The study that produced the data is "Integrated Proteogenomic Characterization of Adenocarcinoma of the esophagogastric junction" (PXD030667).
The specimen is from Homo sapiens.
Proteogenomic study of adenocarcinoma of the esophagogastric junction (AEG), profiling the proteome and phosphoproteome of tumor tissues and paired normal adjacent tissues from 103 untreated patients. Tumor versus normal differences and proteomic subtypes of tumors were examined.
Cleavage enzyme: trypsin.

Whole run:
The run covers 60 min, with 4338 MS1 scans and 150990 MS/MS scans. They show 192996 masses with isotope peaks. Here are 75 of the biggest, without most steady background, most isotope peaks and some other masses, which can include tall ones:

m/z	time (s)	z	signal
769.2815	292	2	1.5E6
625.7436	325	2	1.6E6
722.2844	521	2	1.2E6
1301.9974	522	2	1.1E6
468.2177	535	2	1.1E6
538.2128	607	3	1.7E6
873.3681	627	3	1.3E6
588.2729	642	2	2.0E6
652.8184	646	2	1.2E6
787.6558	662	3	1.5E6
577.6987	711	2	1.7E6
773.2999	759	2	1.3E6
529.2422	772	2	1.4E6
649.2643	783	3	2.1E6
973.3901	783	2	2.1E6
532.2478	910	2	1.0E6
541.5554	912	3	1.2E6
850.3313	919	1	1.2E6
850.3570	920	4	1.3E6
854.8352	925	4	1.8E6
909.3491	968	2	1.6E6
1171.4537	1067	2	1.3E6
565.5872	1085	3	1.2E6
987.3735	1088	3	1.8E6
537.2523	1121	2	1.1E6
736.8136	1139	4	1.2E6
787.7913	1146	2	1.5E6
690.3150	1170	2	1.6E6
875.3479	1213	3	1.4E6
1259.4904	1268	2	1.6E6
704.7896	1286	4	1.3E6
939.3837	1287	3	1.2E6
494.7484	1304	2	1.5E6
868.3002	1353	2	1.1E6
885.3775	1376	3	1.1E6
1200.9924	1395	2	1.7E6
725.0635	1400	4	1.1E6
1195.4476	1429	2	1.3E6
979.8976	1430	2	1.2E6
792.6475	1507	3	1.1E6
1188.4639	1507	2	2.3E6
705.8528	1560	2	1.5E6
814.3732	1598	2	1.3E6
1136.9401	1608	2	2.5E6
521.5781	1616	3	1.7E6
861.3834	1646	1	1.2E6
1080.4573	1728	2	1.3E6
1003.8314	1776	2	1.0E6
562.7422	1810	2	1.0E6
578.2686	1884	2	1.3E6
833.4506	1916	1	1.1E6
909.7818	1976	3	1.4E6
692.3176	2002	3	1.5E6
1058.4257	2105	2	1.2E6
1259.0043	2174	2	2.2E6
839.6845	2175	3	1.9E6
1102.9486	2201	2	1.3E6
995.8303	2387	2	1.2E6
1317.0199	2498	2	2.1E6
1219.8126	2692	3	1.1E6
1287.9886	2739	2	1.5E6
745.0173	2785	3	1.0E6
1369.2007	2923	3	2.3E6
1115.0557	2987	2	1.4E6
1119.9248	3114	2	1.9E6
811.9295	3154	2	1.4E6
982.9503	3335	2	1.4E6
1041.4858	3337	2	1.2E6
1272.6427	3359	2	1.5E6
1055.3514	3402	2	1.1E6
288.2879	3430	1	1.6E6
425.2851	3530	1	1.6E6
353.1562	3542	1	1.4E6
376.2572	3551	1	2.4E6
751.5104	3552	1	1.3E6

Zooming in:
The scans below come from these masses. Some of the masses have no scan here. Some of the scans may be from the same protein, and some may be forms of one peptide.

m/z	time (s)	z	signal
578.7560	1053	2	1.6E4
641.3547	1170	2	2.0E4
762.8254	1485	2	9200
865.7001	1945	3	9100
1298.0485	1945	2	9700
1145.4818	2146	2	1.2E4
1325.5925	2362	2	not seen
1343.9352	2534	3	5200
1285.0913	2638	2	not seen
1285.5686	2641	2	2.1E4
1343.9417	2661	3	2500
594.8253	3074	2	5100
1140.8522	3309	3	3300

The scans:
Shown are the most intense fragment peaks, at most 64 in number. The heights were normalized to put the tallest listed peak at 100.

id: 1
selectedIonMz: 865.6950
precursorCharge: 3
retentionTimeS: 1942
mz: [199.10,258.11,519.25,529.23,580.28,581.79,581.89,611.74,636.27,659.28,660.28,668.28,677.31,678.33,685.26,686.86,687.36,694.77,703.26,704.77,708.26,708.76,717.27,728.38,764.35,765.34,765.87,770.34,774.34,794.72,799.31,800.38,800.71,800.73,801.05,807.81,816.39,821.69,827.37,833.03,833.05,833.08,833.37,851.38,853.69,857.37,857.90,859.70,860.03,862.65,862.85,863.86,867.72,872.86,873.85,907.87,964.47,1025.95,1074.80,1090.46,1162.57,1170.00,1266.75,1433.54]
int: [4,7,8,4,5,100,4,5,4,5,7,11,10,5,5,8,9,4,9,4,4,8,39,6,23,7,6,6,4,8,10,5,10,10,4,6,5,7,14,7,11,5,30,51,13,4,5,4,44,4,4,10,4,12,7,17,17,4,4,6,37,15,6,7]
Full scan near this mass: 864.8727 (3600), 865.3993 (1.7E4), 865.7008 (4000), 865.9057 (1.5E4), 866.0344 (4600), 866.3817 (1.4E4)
Best hit: EQGTES[Phospho]RSST[Phospho]PLPTISSSAENTR (confidence 0.35); EQGTESRSS[Phospho]T[Phospho]PLPTISSSAENTR (confidence 0.25); EQGTESRS[Phospho]ST[Phospho]PLPTISSSAENTR (confidence 0.20); EQGT[Phospho]ESRSST[Phospho]PLPTISSSAENTR (confidence 0.05)
The site of the modification is ambiguous.
From: Lamina-associated polypeptide 2, isoform alpha (TMPO, P42166)
Peaks accounted for under the best match: 581.79 -> y11++ | 851.38 -> y8 | 860.03 -> parent-NH3+++ | 717.27 -> b12++ | 1162.57 -> y11 | 833.37 -> y8-H2O | 764.35 -> y7 | 964.47 -> y9 | 907.87 -> b16-NH3++ | 872.86 -> b15++ | 833.05 -> parent-H3PO4+++ | 668.28 -> b12-H3PO4++ | 863.86 -> b15-H2O++ | 677.31 -> y6 | 687.36 -> y13++ M+1 | 519.25 -> y4 | 686.86 -> y13++ | 708.76 -> b12-NH3++ | 1433.54 -> b12 | 258.11 -> b2 | 807.81 -> b14-NH3++ | 728.38 -> y14-H3PO4++ | 770.34 -> b7-H3PO4 | 1090.46 -> y19++ | 611.74 -> b11-H3PO4++ | 708.26 -> b12-H2O++ | 1025.95 -> y18++ | 857.37 -> b8-H3PO4 | 859.70 -> parent-H2O+++

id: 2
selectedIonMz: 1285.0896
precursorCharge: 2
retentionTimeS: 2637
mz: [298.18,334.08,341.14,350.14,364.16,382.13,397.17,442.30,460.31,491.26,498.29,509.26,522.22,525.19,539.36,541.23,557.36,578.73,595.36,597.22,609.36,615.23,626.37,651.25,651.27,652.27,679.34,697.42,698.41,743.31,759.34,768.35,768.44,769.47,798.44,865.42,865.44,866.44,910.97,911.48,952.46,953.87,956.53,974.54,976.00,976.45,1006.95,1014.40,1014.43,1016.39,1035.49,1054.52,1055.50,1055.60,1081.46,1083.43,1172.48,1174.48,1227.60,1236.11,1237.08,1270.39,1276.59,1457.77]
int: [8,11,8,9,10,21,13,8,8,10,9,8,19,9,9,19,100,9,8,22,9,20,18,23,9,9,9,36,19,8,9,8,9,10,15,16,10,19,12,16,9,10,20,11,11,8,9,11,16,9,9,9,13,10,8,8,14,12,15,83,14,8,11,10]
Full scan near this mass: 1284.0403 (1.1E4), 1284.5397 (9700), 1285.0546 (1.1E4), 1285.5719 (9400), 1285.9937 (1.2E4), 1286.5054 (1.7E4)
Best hit: SSSSSSQPEHSAMLVSTAAS[Phospho]PSLIK (confidence 0.90)
From: Lamina-associated polypeptide 2, isoform alpha (TMPO, P42166)
Peaks accounted for: 557.36 -> y5 | 1236.11 -> parent-H3PO4++ | 697.42 -> y7-H3PO4 | 651.25 -> b7 | 956.53 -> y10-H3PO4 | 866.44 -> y8 | 626.37 -> y6-H3PO4 | 911.48 -> y18-H3PO4++ M+1 | 1172.48 -> b12 | 910.97 -> y18-H3PO4++ | 1276.59 -> parent-NH3++ | 1014.40 -> b10 | 1457.77 -> y15-H3PO4 | 1055.60 -> y11-H3PO4 | 364.16 -> internal-PEH | 1054.52 -> y10 | 768.44 -> y8-H3PO4 | 652.27 -> b13++ | 539.36 -> y5-H2O | 298.18 -> internal-PSL | 1083.43 -> b11-H2O | 442.30 -> y4-H2O | 460.31 -> y4

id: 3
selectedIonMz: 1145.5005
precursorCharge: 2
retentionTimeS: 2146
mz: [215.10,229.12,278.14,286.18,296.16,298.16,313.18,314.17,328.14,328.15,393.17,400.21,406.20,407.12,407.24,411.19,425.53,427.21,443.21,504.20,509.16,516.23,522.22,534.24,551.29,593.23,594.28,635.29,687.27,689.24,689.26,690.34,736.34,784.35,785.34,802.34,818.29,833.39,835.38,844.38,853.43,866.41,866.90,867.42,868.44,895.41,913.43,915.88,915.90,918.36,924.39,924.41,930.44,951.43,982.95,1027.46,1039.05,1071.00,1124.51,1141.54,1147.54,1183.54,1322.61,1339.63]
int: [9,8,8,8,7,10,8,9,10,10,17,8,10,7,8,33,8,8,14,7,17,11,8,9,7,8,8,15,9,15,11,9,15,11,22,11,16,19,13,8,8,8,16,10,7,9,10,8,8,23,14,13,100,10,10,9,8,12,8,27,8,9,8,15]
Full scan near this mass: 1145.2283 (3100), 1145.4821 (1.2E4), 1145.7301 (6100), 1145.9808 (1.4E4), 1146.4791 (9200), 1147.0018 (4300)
Best hit: [Acetyl]-ATVEPETT[Phospho]PTPNPPTTEEEK (confidence 0.80); [Acetyl]-ATVEPET[Phospho]TPTPNPPTTEEEK (confidence 0.15)
The site of the modification is ambiguous.
From: Eukaryotic translation initiation factor 4E (EIF4E, P06730)
Peaks accounted for under the best match: 930.44 -> y8 | 1141.54 -> y10 | 833.39 -> y7 | 736.34 -> y6 | 635.29 -> y5 | 1339.63 -> y12 | 443.21 -> b4 | 924.41 -> y16++ | 516.23 -> y4-H2O | 802.34 -> y14-H2O++ | 913.43 -> y8-NH3 | 328.15 -> internal-PET | 1027.46 -> y9-NH3 | 215.10 -> b2 | 314.17 -> b3 | 534.24 -> y4 | 229.12 -> internal-VE | 915.88 -> y16-NH3++ | 1322.61 -> y12-NH3 | 286.18 -> a3 | 1124.51 -> y10-NH3 | 296.16 -> b3-H2O

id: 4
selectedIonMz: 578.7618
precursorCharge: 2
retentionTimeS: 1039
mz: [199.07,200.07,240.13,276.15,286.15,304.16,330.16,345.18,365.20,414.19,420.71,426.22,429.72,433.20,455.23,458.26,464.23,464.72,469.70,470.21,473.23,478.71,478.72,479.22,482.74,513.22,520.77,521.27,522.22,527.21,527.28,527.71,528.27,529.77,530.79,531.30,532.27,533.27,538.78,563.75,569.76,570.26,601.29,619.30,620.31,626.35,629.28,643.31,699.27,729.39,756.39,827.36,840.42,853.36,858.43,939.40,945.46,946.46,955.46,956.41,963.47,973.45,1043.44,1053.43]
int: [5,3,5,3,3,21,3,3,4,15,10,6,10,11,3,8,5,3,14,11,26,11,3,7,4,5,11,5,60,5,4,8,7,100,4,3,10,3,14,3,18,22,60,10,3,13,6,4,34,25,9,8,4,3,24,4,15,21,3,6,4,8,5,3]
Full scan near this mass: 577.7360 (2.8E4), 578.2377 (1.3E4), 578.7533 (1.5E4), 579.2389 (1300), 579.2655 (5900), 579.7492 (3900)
Best hit: LSEKS[Phospho]VEER (confidence 0.99)
From: Lamina-associated polypeptide 2, isoform alpha (TMPO, P42166)
Peaks accounted for: 529.77 -> parent-H3PO4++ | 601.29 -> y5-H3PO4 | 522.22 -> y8++ | 699.27 -> y5 | 473.23 -> y8-H3PO4++ | 729.39 -> y6-H3PO4 | 858.43 -> y7-H3PO4 | 570.26 -> parent-NH3++ | 304.16 -> y2 | 569.76 -> parent-H2O++ | 414.19 -> y6++ | 945.46 -> y8-H3PO4 | 469.70 -> y7-H2O++ | 626.35 -> b6-H3PO4 | 478.71 -> y7++ | 433.20 -> y3 | 532.27 -> y4 | 429.72 -> y7-H3PO4++ | 827.36 -> y6 | 458.26 -> b4 | 956.41 -> y7 | 513.22 -> y8-H2O++ | 1043.44 -> y8 | 365.20 -> y6-H3PO4++ | 527.28 -> b5-H3PO4 | 939.40 -> y7-NH3 | 286.15 -> y2-H2O | 345.18 -> internal-SEK | 330.16 -> b3 | 853.36 -> b7

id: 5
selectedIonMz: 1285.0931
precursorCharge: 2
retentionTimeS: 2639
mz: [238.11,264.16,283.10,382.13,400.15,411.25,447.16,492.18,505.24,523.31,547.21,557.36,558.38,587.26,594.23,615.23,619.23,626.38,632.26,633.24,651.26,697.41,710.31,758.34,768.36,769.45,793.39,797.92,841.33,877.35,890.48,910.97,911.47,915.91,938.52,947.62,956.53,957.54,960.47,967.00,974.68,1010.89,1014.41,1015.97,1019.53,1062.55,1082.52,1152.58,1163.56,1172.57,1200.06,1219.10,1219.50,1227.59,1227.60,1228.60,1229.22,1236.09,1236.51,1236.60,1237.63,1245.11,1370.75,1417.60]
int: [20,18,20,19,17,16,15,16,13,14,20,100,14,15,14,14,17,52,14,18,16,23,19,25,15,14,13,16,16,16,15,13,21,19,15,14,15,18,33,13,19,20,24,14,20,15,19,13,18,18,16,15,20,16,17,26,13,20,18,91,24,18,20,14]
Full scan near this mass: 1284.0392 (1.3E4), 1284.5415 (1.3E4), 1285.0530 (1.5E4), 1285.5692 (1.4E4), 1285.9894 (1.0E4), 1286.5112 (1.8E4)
Same precursor as scan 2 and at about the same time. The peaks in common include that scan's b7, b10 and y5.
Best hit: SSSSSSQPEHSAMLVSTAAS[Phospho]PSLIK (confidence 0.90)
From: Lamina-associated polypeptide 2, isoform alpha (TMPO, P42166)
Peaks accounted for: 557.36 -> y5 | 626.38 -> y6-H3PO4 | 758.34 -> b15++ | 1014.41 -> b10 | 911.47 -> y18-H3PO4++ M+1 | 877.35 -> b9 | 651.26 -> b7 | 956.53 -> y10-H3PO4 | 910.97 -> y18-H3PO4++

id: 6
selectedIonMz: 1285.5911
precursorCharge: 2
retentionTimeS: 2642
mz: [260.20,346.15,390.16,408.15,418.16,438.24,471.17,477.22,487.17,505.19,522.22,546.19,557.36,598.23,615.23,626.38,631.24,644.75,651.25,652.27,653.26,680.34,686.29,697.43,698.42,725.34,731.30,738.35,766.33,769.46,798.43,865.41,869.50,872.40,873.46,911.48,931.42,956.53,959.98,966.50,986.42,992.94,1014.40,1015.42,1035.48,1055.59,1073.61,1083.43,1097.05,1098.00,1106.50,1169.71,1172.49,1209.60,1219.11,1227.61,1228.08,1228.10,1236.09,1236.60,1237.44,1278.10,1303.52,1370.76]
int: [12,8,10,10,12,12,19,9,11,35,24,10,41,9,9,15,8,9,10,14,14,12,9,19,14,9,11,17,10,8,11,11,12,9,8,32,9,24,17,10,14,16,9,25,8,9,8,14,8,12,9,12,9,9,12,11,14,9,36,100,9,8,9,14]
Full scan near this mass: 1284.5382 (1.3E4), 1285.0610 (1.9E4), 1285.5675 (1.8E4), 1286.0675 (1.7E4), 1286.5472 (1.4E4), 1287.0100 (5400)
Best hit: SSSSSSQPEHSAMLVSTAAS[Phospho]PSLIK picked at isotope +1 (confidence 0.95)
From: Lamina-associated polypeptide 2, isoform alpha (TMPO, P42166)
Peaks accounted for: 1236.60 -> parent-H3PO4++ M+1 | 557.36 -> y5 | 1236.09 -> parent-H3PO4++ | 505.19 -> b6-H2O | 1015.42 -> b10 M+1 | 956.53 -> y10-H3PO4 | 697.43 -> y7-H3PO4 | 959.98 -> y18++ | 626.38 -> y6-H3PO4 | 652.27 -> b13++ | 986.42 -> a10 | 1083.43 -> b11-H2O | 1370.76 -> y14-H3PO4 | 418.16 -> b5-H2O | 869.50 -> y9-H3PO4 | 260.20 -> y2 | 651.25 -> b7 | 390.16 -> internal-SSSQ | 1055.59 -> y11-H3PO4 | 1014.40 -> b10 | 1303.52 -> b13 | 1106.50 -> b23-H3PO4++ | 1172.49 -> b12

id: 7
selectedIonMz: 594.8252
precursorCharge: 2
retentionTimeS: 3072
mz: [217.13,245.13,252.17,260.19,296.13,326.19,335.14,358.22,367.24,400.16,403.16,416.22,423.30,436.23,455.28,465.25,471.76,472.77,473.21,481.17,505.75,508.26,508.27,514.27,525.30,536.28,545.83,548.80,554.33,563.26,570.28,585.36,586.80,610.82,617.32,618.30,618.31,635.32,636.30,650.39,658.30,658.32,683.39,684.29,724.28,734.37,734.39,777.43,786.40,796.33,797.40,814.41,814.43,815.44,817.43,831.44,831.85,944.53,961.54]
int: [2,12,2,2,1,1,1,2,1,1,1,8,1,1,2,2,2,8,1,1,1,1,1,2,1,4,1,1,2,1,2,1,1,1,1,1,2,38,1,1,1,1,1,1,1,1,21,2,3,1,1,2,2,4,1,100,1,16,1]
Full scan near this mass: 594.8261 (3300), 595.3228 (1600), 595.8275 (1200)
Best hit: not identified

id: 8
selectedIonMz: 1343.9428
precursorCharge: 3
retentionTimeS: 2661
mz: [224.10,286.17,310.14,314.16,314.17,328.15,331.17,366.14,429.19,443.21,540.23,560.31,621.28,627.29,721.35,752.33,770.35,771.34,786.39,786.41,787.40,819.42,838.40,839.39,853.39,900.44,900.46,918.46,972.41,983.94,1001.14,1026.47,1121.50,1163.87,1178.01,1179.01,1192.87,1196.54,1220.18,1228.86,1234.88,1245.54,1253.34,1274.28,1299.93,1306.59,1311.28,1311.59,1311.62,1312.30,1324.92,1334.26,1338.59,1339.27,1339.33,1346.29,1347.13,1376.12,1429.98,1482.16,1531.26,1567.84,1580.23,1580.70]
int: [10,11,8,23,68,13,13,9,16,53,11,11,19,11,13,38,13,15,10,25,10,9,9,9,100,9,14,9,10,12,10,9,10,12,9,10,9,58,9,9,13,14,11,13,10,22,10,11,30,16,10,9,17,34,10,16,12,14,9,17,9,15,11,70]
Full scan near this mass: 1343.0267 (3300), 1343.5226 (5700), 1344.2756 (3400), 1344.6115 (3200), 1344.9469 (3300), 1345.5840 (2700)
Best hit: [Acetyl]-ATVEPETTPTPNPPTTEEEKTES[Phospho]NQEVANPEHYIK (confidence 0.45); [Acetyl]-ATVEPETTPTPNPPTTEEEKT[Phospho]ESNQEVANPEHYIK (confidence 0.20); [Acetyl]-ATVEPETT[Phospho]PTPNPPTTEEEKTESNQEVANPEHYIK (confidence 0.10); [Acetyl]-ATVEPETTPT[Phospho]PNPPTTEEEKTESNQEVANPEHYIK (confidence 0.05); none of these (confidence 0.20)
The site of the modification is ambiguous.
From: Eukaryotic translation initiation factor 4E (EIF4E, P06730), if the peptide is right
Peaks accounted for under the best match: 853.39 -> b8-H2O | 314.17 -> b3 | 443.21 -> b4 | 752.33 -> b7-H2O | 1311.62 -> parent-H3PO4+++ M+1 | 786.41 -> y6 | 429.19 -> internal-PETT | 900.46 -> y7 | 721.35 -> y12++ | 328.15 -> internal-PET | 770.35 -> b7 | 983.94 -> y16++ | 1580.23 -> y27++ | 286.17 -> a3 | 560.31 -> y4 | 627.29 -> internal-PETTPT | 1311.28 -> parent-H3PO4+++ | 310.14 -> internal-PET-H2O

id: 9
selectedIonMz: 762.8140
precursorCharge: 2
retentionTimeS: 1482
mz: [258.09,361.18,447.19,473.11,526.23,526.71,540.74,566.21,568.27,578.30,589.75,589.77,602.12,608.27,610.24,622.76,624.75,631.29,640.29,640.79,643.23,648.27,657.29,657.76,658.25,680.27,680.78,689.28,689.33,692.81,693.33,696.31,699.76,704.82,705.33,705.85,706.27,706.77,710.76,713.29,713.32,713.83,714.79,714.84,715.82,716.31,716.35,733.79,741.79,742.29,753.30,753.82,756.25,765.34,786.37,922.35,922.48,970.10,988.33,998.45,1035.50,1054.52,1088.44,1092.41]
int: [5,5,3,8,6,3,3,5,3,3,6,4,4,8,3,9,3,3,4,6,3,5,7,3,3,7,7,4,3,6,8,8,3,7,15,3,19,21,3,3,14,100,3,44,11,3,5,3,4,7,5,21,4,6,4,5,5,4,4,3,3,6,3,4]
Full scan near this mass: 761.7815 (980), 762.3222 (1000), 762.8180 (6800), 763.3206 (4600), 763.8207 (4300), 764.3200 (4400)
Best hit: none found

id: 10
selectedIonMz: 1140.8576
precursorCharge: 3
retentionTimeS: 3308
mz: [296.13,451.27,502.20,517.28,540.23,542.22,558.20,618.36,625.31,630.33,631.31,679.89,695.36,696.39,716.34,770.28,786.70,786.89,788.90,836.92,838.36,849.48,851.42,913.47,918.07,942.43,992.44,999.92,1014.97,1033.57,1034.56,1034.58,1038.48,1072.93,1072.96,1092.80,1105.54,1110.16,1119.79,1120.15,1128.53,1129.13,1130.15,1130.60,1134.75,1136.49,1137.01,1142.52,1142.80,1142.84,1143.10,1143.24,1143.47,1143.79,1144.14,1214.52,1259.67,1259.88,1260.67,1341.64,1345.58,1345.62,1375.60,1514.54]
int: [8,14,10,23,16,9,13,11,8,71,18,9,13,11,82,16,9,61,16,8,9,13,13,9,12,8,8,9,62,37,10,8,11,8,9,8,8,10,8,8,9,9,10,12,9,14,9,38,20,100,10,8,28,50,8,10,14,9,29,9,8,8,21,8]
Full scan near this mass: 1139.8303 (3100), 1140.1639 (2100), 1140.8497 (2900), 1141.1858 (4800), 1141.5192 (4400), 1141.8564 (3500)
Best hit: unidentified

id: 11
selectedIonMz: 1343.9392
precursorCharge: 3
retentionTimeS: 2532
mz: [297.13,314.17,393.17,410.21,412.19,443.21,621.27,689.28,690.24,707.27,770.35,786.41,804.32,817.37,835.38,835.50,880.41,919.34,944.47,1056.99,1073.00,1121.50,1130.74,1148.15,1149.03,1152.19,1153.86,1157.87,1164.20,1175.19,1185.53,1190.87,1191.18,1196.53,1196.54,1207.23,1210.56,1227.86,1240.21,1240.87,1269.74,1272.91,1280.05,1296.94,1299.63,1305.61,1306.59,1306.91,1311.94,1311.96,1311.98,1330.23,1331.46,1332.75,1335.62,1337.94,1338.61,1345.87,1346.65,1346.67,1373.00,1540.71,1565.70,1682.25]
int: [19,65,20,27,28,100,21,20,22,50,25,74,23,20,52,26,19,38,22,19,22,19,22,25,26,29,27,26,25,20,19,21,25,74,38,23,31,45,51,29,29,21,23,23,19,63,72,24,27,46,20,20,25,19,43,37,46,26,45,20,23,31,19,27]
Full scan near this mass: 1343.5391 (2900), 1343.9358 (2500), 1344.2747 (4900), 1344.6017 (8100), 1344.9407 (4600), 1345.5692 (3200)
Best hit: [Acetyl]-ATVEPETTPT[Phospho]PNPPTTEEEKTESNQEVANPEHYIK (confidence 0.35); [Acetyl]-ATVEPETT[Phospho]PTPNPPTTEEEKTESNQEVANPEHYIK (confidence 0.25); none of these (confidence 0.40)
The site of the modification is ambiguous.
From: Eukaryotic translation initiation factor 4E (EIF4E, P06730), if the peptide is right
Peaks accounted for under the best match: 443.21 -> b4 | 786.41 -> y6 | 314.17 -> b3 | 1335.62 -> y23++ | 1337.94 -> parent-H2O+++ | 770.35 -> b7 | 1073.00 -> y18++ | 1565.70 -> b28++

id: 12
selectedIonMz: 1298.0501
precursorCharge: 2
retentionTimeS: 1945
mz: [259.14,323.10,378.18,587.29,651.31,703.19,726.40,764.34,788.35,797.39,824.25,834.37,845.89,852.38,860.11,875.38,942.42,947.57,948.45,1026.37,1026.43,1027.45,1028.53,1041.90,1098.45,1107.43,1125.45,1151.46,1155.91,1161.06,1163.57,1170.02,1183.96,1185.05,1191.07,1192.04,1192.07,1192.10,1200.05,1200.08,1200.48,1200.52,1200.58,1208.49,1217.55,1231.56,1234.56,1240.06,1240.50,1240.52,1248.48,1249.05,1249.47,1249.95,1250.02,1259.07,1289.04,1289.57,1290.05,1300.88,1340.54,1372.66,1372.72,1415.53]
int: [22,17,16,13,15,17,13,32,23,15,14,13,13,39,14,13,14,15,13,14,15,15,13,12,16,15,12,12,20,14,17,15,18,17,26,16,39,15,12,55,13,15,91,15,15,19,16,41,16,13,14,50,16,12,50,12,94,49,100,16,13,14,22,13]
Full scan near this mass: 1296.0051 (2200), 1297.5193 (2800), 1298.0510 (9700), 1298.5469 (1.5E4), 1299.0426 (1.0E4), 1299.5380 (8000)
Best hit: EQGTESRSS[Phospho]T[Phospho]PLPTISSSAENTR (confidence 0.15); EQGTESRS[Phospho]ST[Phospho]PLPTISSSAENTR (confidence 0.10); EQGTESRS[Phospho]S[Phospho]TPLPTISSSAENTR (confidence 0.05); none of these (confidence 0.70)
The site of the modification is ambiguous.
From: Lamina-associated polypeptide 2, isoform alpha (TMPO, P42166), if the peptide is right
Peaks accounted for under the best match: 1289.04 -> parent-H2O++ | 1249.05 -> parent-H3PO4++ | 764.34 -> y7 | 788.35 -> b7 | 259.14 -> y2-NH3 | 1372.72 -> y13 | 875.38 -> b8 | 834.37 -> y8-NH3 | 1415.53 -> b12-H2O | 1151.46 -> b21-H2O++

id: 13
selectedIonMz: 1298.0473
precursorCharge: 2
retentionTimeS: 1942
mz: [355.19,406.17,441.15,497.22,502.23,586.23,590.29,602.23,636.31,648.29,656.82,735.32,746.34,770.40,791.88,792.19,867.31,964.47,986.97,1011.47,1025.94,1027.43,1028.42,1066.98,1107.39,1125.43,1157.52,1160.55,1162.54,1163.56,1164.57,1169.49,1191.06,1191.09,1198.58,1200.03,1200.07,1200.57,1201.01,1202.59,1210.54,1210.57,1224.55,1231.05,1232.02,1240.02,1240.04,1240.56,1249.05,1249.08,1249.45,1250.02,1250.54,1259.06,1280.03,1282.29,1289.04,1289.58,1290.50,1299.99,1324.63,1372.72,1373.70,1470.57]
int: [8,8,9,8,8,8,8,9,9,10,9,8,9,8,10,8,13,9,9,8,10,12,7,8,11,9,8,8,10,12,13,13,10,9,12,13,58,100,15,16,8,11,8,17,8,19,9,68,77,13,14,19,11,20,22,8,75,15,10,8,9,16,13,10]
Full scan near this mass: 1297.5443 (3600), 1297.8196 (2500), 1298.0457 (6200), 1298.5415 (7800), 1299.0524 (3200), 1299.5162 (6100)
Best hit: EQGTES[Phospho]RSST[Phospho]PLPTISSSAENTR (confidence 0.15); EQGTESRS[Phospho]ST[Phospho]PLPTISSSAENTR (confidence 0.10); EQGTESRSS[Phospho]T[Phospho]PLPTISSSAENTR (confidence 0.10); EQGTESRS[Phospho]S[Phospho]TPLPTISSSAENTR (confidence 0.05); none of these (confidence 0.60)
The site of the modification is ambiguous.
From: Lamina-associated polypeptide 2, isoform alpha (TMPO, P42166), if the peptide is right
Peaks accounted for under the best match: 1249.05 -> parent-H3PO4++ | 1289.04 -> parent-H2O++ | 1372.72 -> y13 | 1169.49 -> y21++ | 1025.94 -> y18++ | 746.34 -> y7-H2O | 964.47 -> y9 | 590.29 -> y5 | 502.23 -> y4-NH3

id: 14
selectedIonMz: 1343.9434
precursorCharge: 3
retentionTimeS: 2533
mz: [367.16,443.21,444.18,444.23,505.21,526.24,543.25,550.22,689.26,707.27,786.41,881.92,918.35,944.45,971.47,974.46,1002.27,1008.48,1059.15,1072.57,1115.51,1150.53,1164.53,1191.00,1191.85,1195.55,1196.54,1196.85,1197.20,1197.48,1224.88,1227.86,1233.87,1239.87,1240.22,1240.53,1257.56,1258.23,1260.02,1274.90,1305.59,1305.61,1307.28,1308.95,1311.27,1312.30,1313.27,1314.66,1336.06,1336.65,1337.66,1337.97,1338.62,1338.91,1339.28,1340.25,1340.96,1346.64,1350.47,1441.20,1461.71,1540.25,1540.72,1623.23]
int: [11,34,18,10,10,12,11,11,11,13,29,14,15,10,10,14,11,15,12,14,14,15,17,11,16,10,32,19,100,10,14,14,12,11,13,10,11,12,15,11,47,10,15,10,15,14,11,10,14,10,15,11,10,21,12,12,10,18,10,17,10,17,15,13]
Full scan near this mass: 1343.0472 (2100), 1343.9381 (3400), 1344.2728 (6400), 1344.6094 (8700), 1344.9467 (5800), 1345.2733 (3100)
Best hit: [Acetyl]-ATVEPETTPT[Phospho]PNPPTTEEEKTESNQEVANPEHYIK (confidence 0.25); [Acetyl]-ATVEPETT[Phospho]PTPNPPTTEEEKTESNQEVANPEHYIK (confidence 0.20); none of these (confidence 0.55)
The site of the modification is ambiguous.
From: Eukaryotic translation initiation factor 4E (EIF4E, P06730), if the peptide is right
Peaks accounted for under the best match: 443.21 -> b4 | 786.41 -> y6 | 1441.20 -> y25++ | 1311.27 -> parent-H3PO4+++ | 1008.48 -> y17++

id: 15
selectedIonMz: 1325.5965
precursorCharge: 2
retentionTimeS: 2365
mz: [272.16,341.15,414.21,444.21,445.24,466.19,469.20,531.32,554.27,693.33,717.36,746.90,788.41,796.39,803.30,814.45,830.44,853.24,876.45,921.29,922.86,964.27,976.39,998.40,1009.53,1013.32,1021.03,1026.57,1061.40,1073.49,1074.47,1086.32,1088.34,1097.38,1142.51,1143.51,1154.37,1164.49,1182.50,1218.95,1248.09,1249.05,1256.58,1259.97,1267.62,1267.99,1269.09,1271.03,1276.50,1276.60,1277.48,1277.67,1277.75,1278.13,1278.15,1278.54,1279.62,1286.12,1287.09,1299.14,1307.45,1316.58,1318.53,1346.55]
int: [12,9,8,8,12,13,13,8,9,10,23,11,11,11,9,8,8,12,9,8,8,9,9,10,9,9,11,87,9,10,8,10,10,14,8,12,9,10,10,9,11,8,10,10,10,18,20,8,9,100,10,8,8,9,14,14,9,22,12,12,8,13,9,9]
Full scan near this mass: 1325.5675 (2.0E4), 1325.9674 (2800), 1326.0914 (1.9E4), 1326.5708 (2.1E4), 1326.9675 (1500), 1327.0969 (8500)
Best hit: GPPDFSSDEEREPT[Phospho]PVLGSGAAAAGR (confidence 0.90)
From: Lamina-associated polypeptide 2, isoform alpha (TMPO, P42166)
Peaks accounted for: 1276.60 -> parent-H3PO4++ | 1026.57 -> y12 | 717.36 -> y9 | 1316.58 -> parent-H2O++ | 445.24 -> y5 | 1248.09 -> y25-H3PO4++ | 1009.53 -> y12-NH3 | 1061.40 -> b10 | 803.30 -> b8 | 1346.55 -> b12 | 830.44 -> y10 | 1142.51 -> y22++

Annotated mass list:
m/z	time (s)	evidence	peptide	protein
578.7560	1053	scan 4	LSEKS[Phospho]VEER	TMPO
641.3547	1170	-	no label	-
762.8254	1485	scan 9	no label	-
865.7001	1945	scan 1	EQGTES[Phospho]RSST[Phospho]PLPTISSSAENTR (site uncertain)	TMPO
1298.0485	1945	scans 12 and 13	EQGTESRSS[Phospho]T[Phospho]PLPTISSSAENTR (only a guess)	TMPO, if the peptide is right
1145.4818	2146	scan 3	[Acetyl]-ATVEPETT[Phospho]PTPNPPTTEEEK (site uncertain)	EIF4E
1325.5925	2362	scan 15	GPPDFSSDEEREPT[Phospho]PVLGSGAAAAGR	TMPO
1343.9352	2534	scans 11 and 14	[Acetyl]-ATVEPETTPT[Phospho]PNPPTTEEEKTESNQEVANPEHYIK (only a guess)	EIF4E, if the peptide is right
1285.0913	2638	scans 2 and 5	SSSSSSQPEHSAMLVSTAAS[Phospho]PSLIK	TMPO
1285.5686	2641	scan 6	SSSSSSQPEHSAMLVSTAAS[Phospho]PSLIK picked at isotope +1	TMPO
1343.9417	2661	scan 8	[Acetyl]-ATVEPETTPTPNPPTTEEEKTES[Phospho]NQEVANPEHYIK (only a guess)	EIF4E, if the peptide is right
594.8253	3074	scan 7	no label	-
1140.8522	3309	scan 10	no label	-

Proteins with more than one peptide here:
- Scans 1, 2, 4, 5, 6 and 15: 4 peptides of Lamina-associated polypeptide 2, isoform alpha (TMPO, P42166). These scans cover residues 61-86, 151-173, 291-315 and 432-440 of its 694 residues. Scans 12 and 13 may belong here too.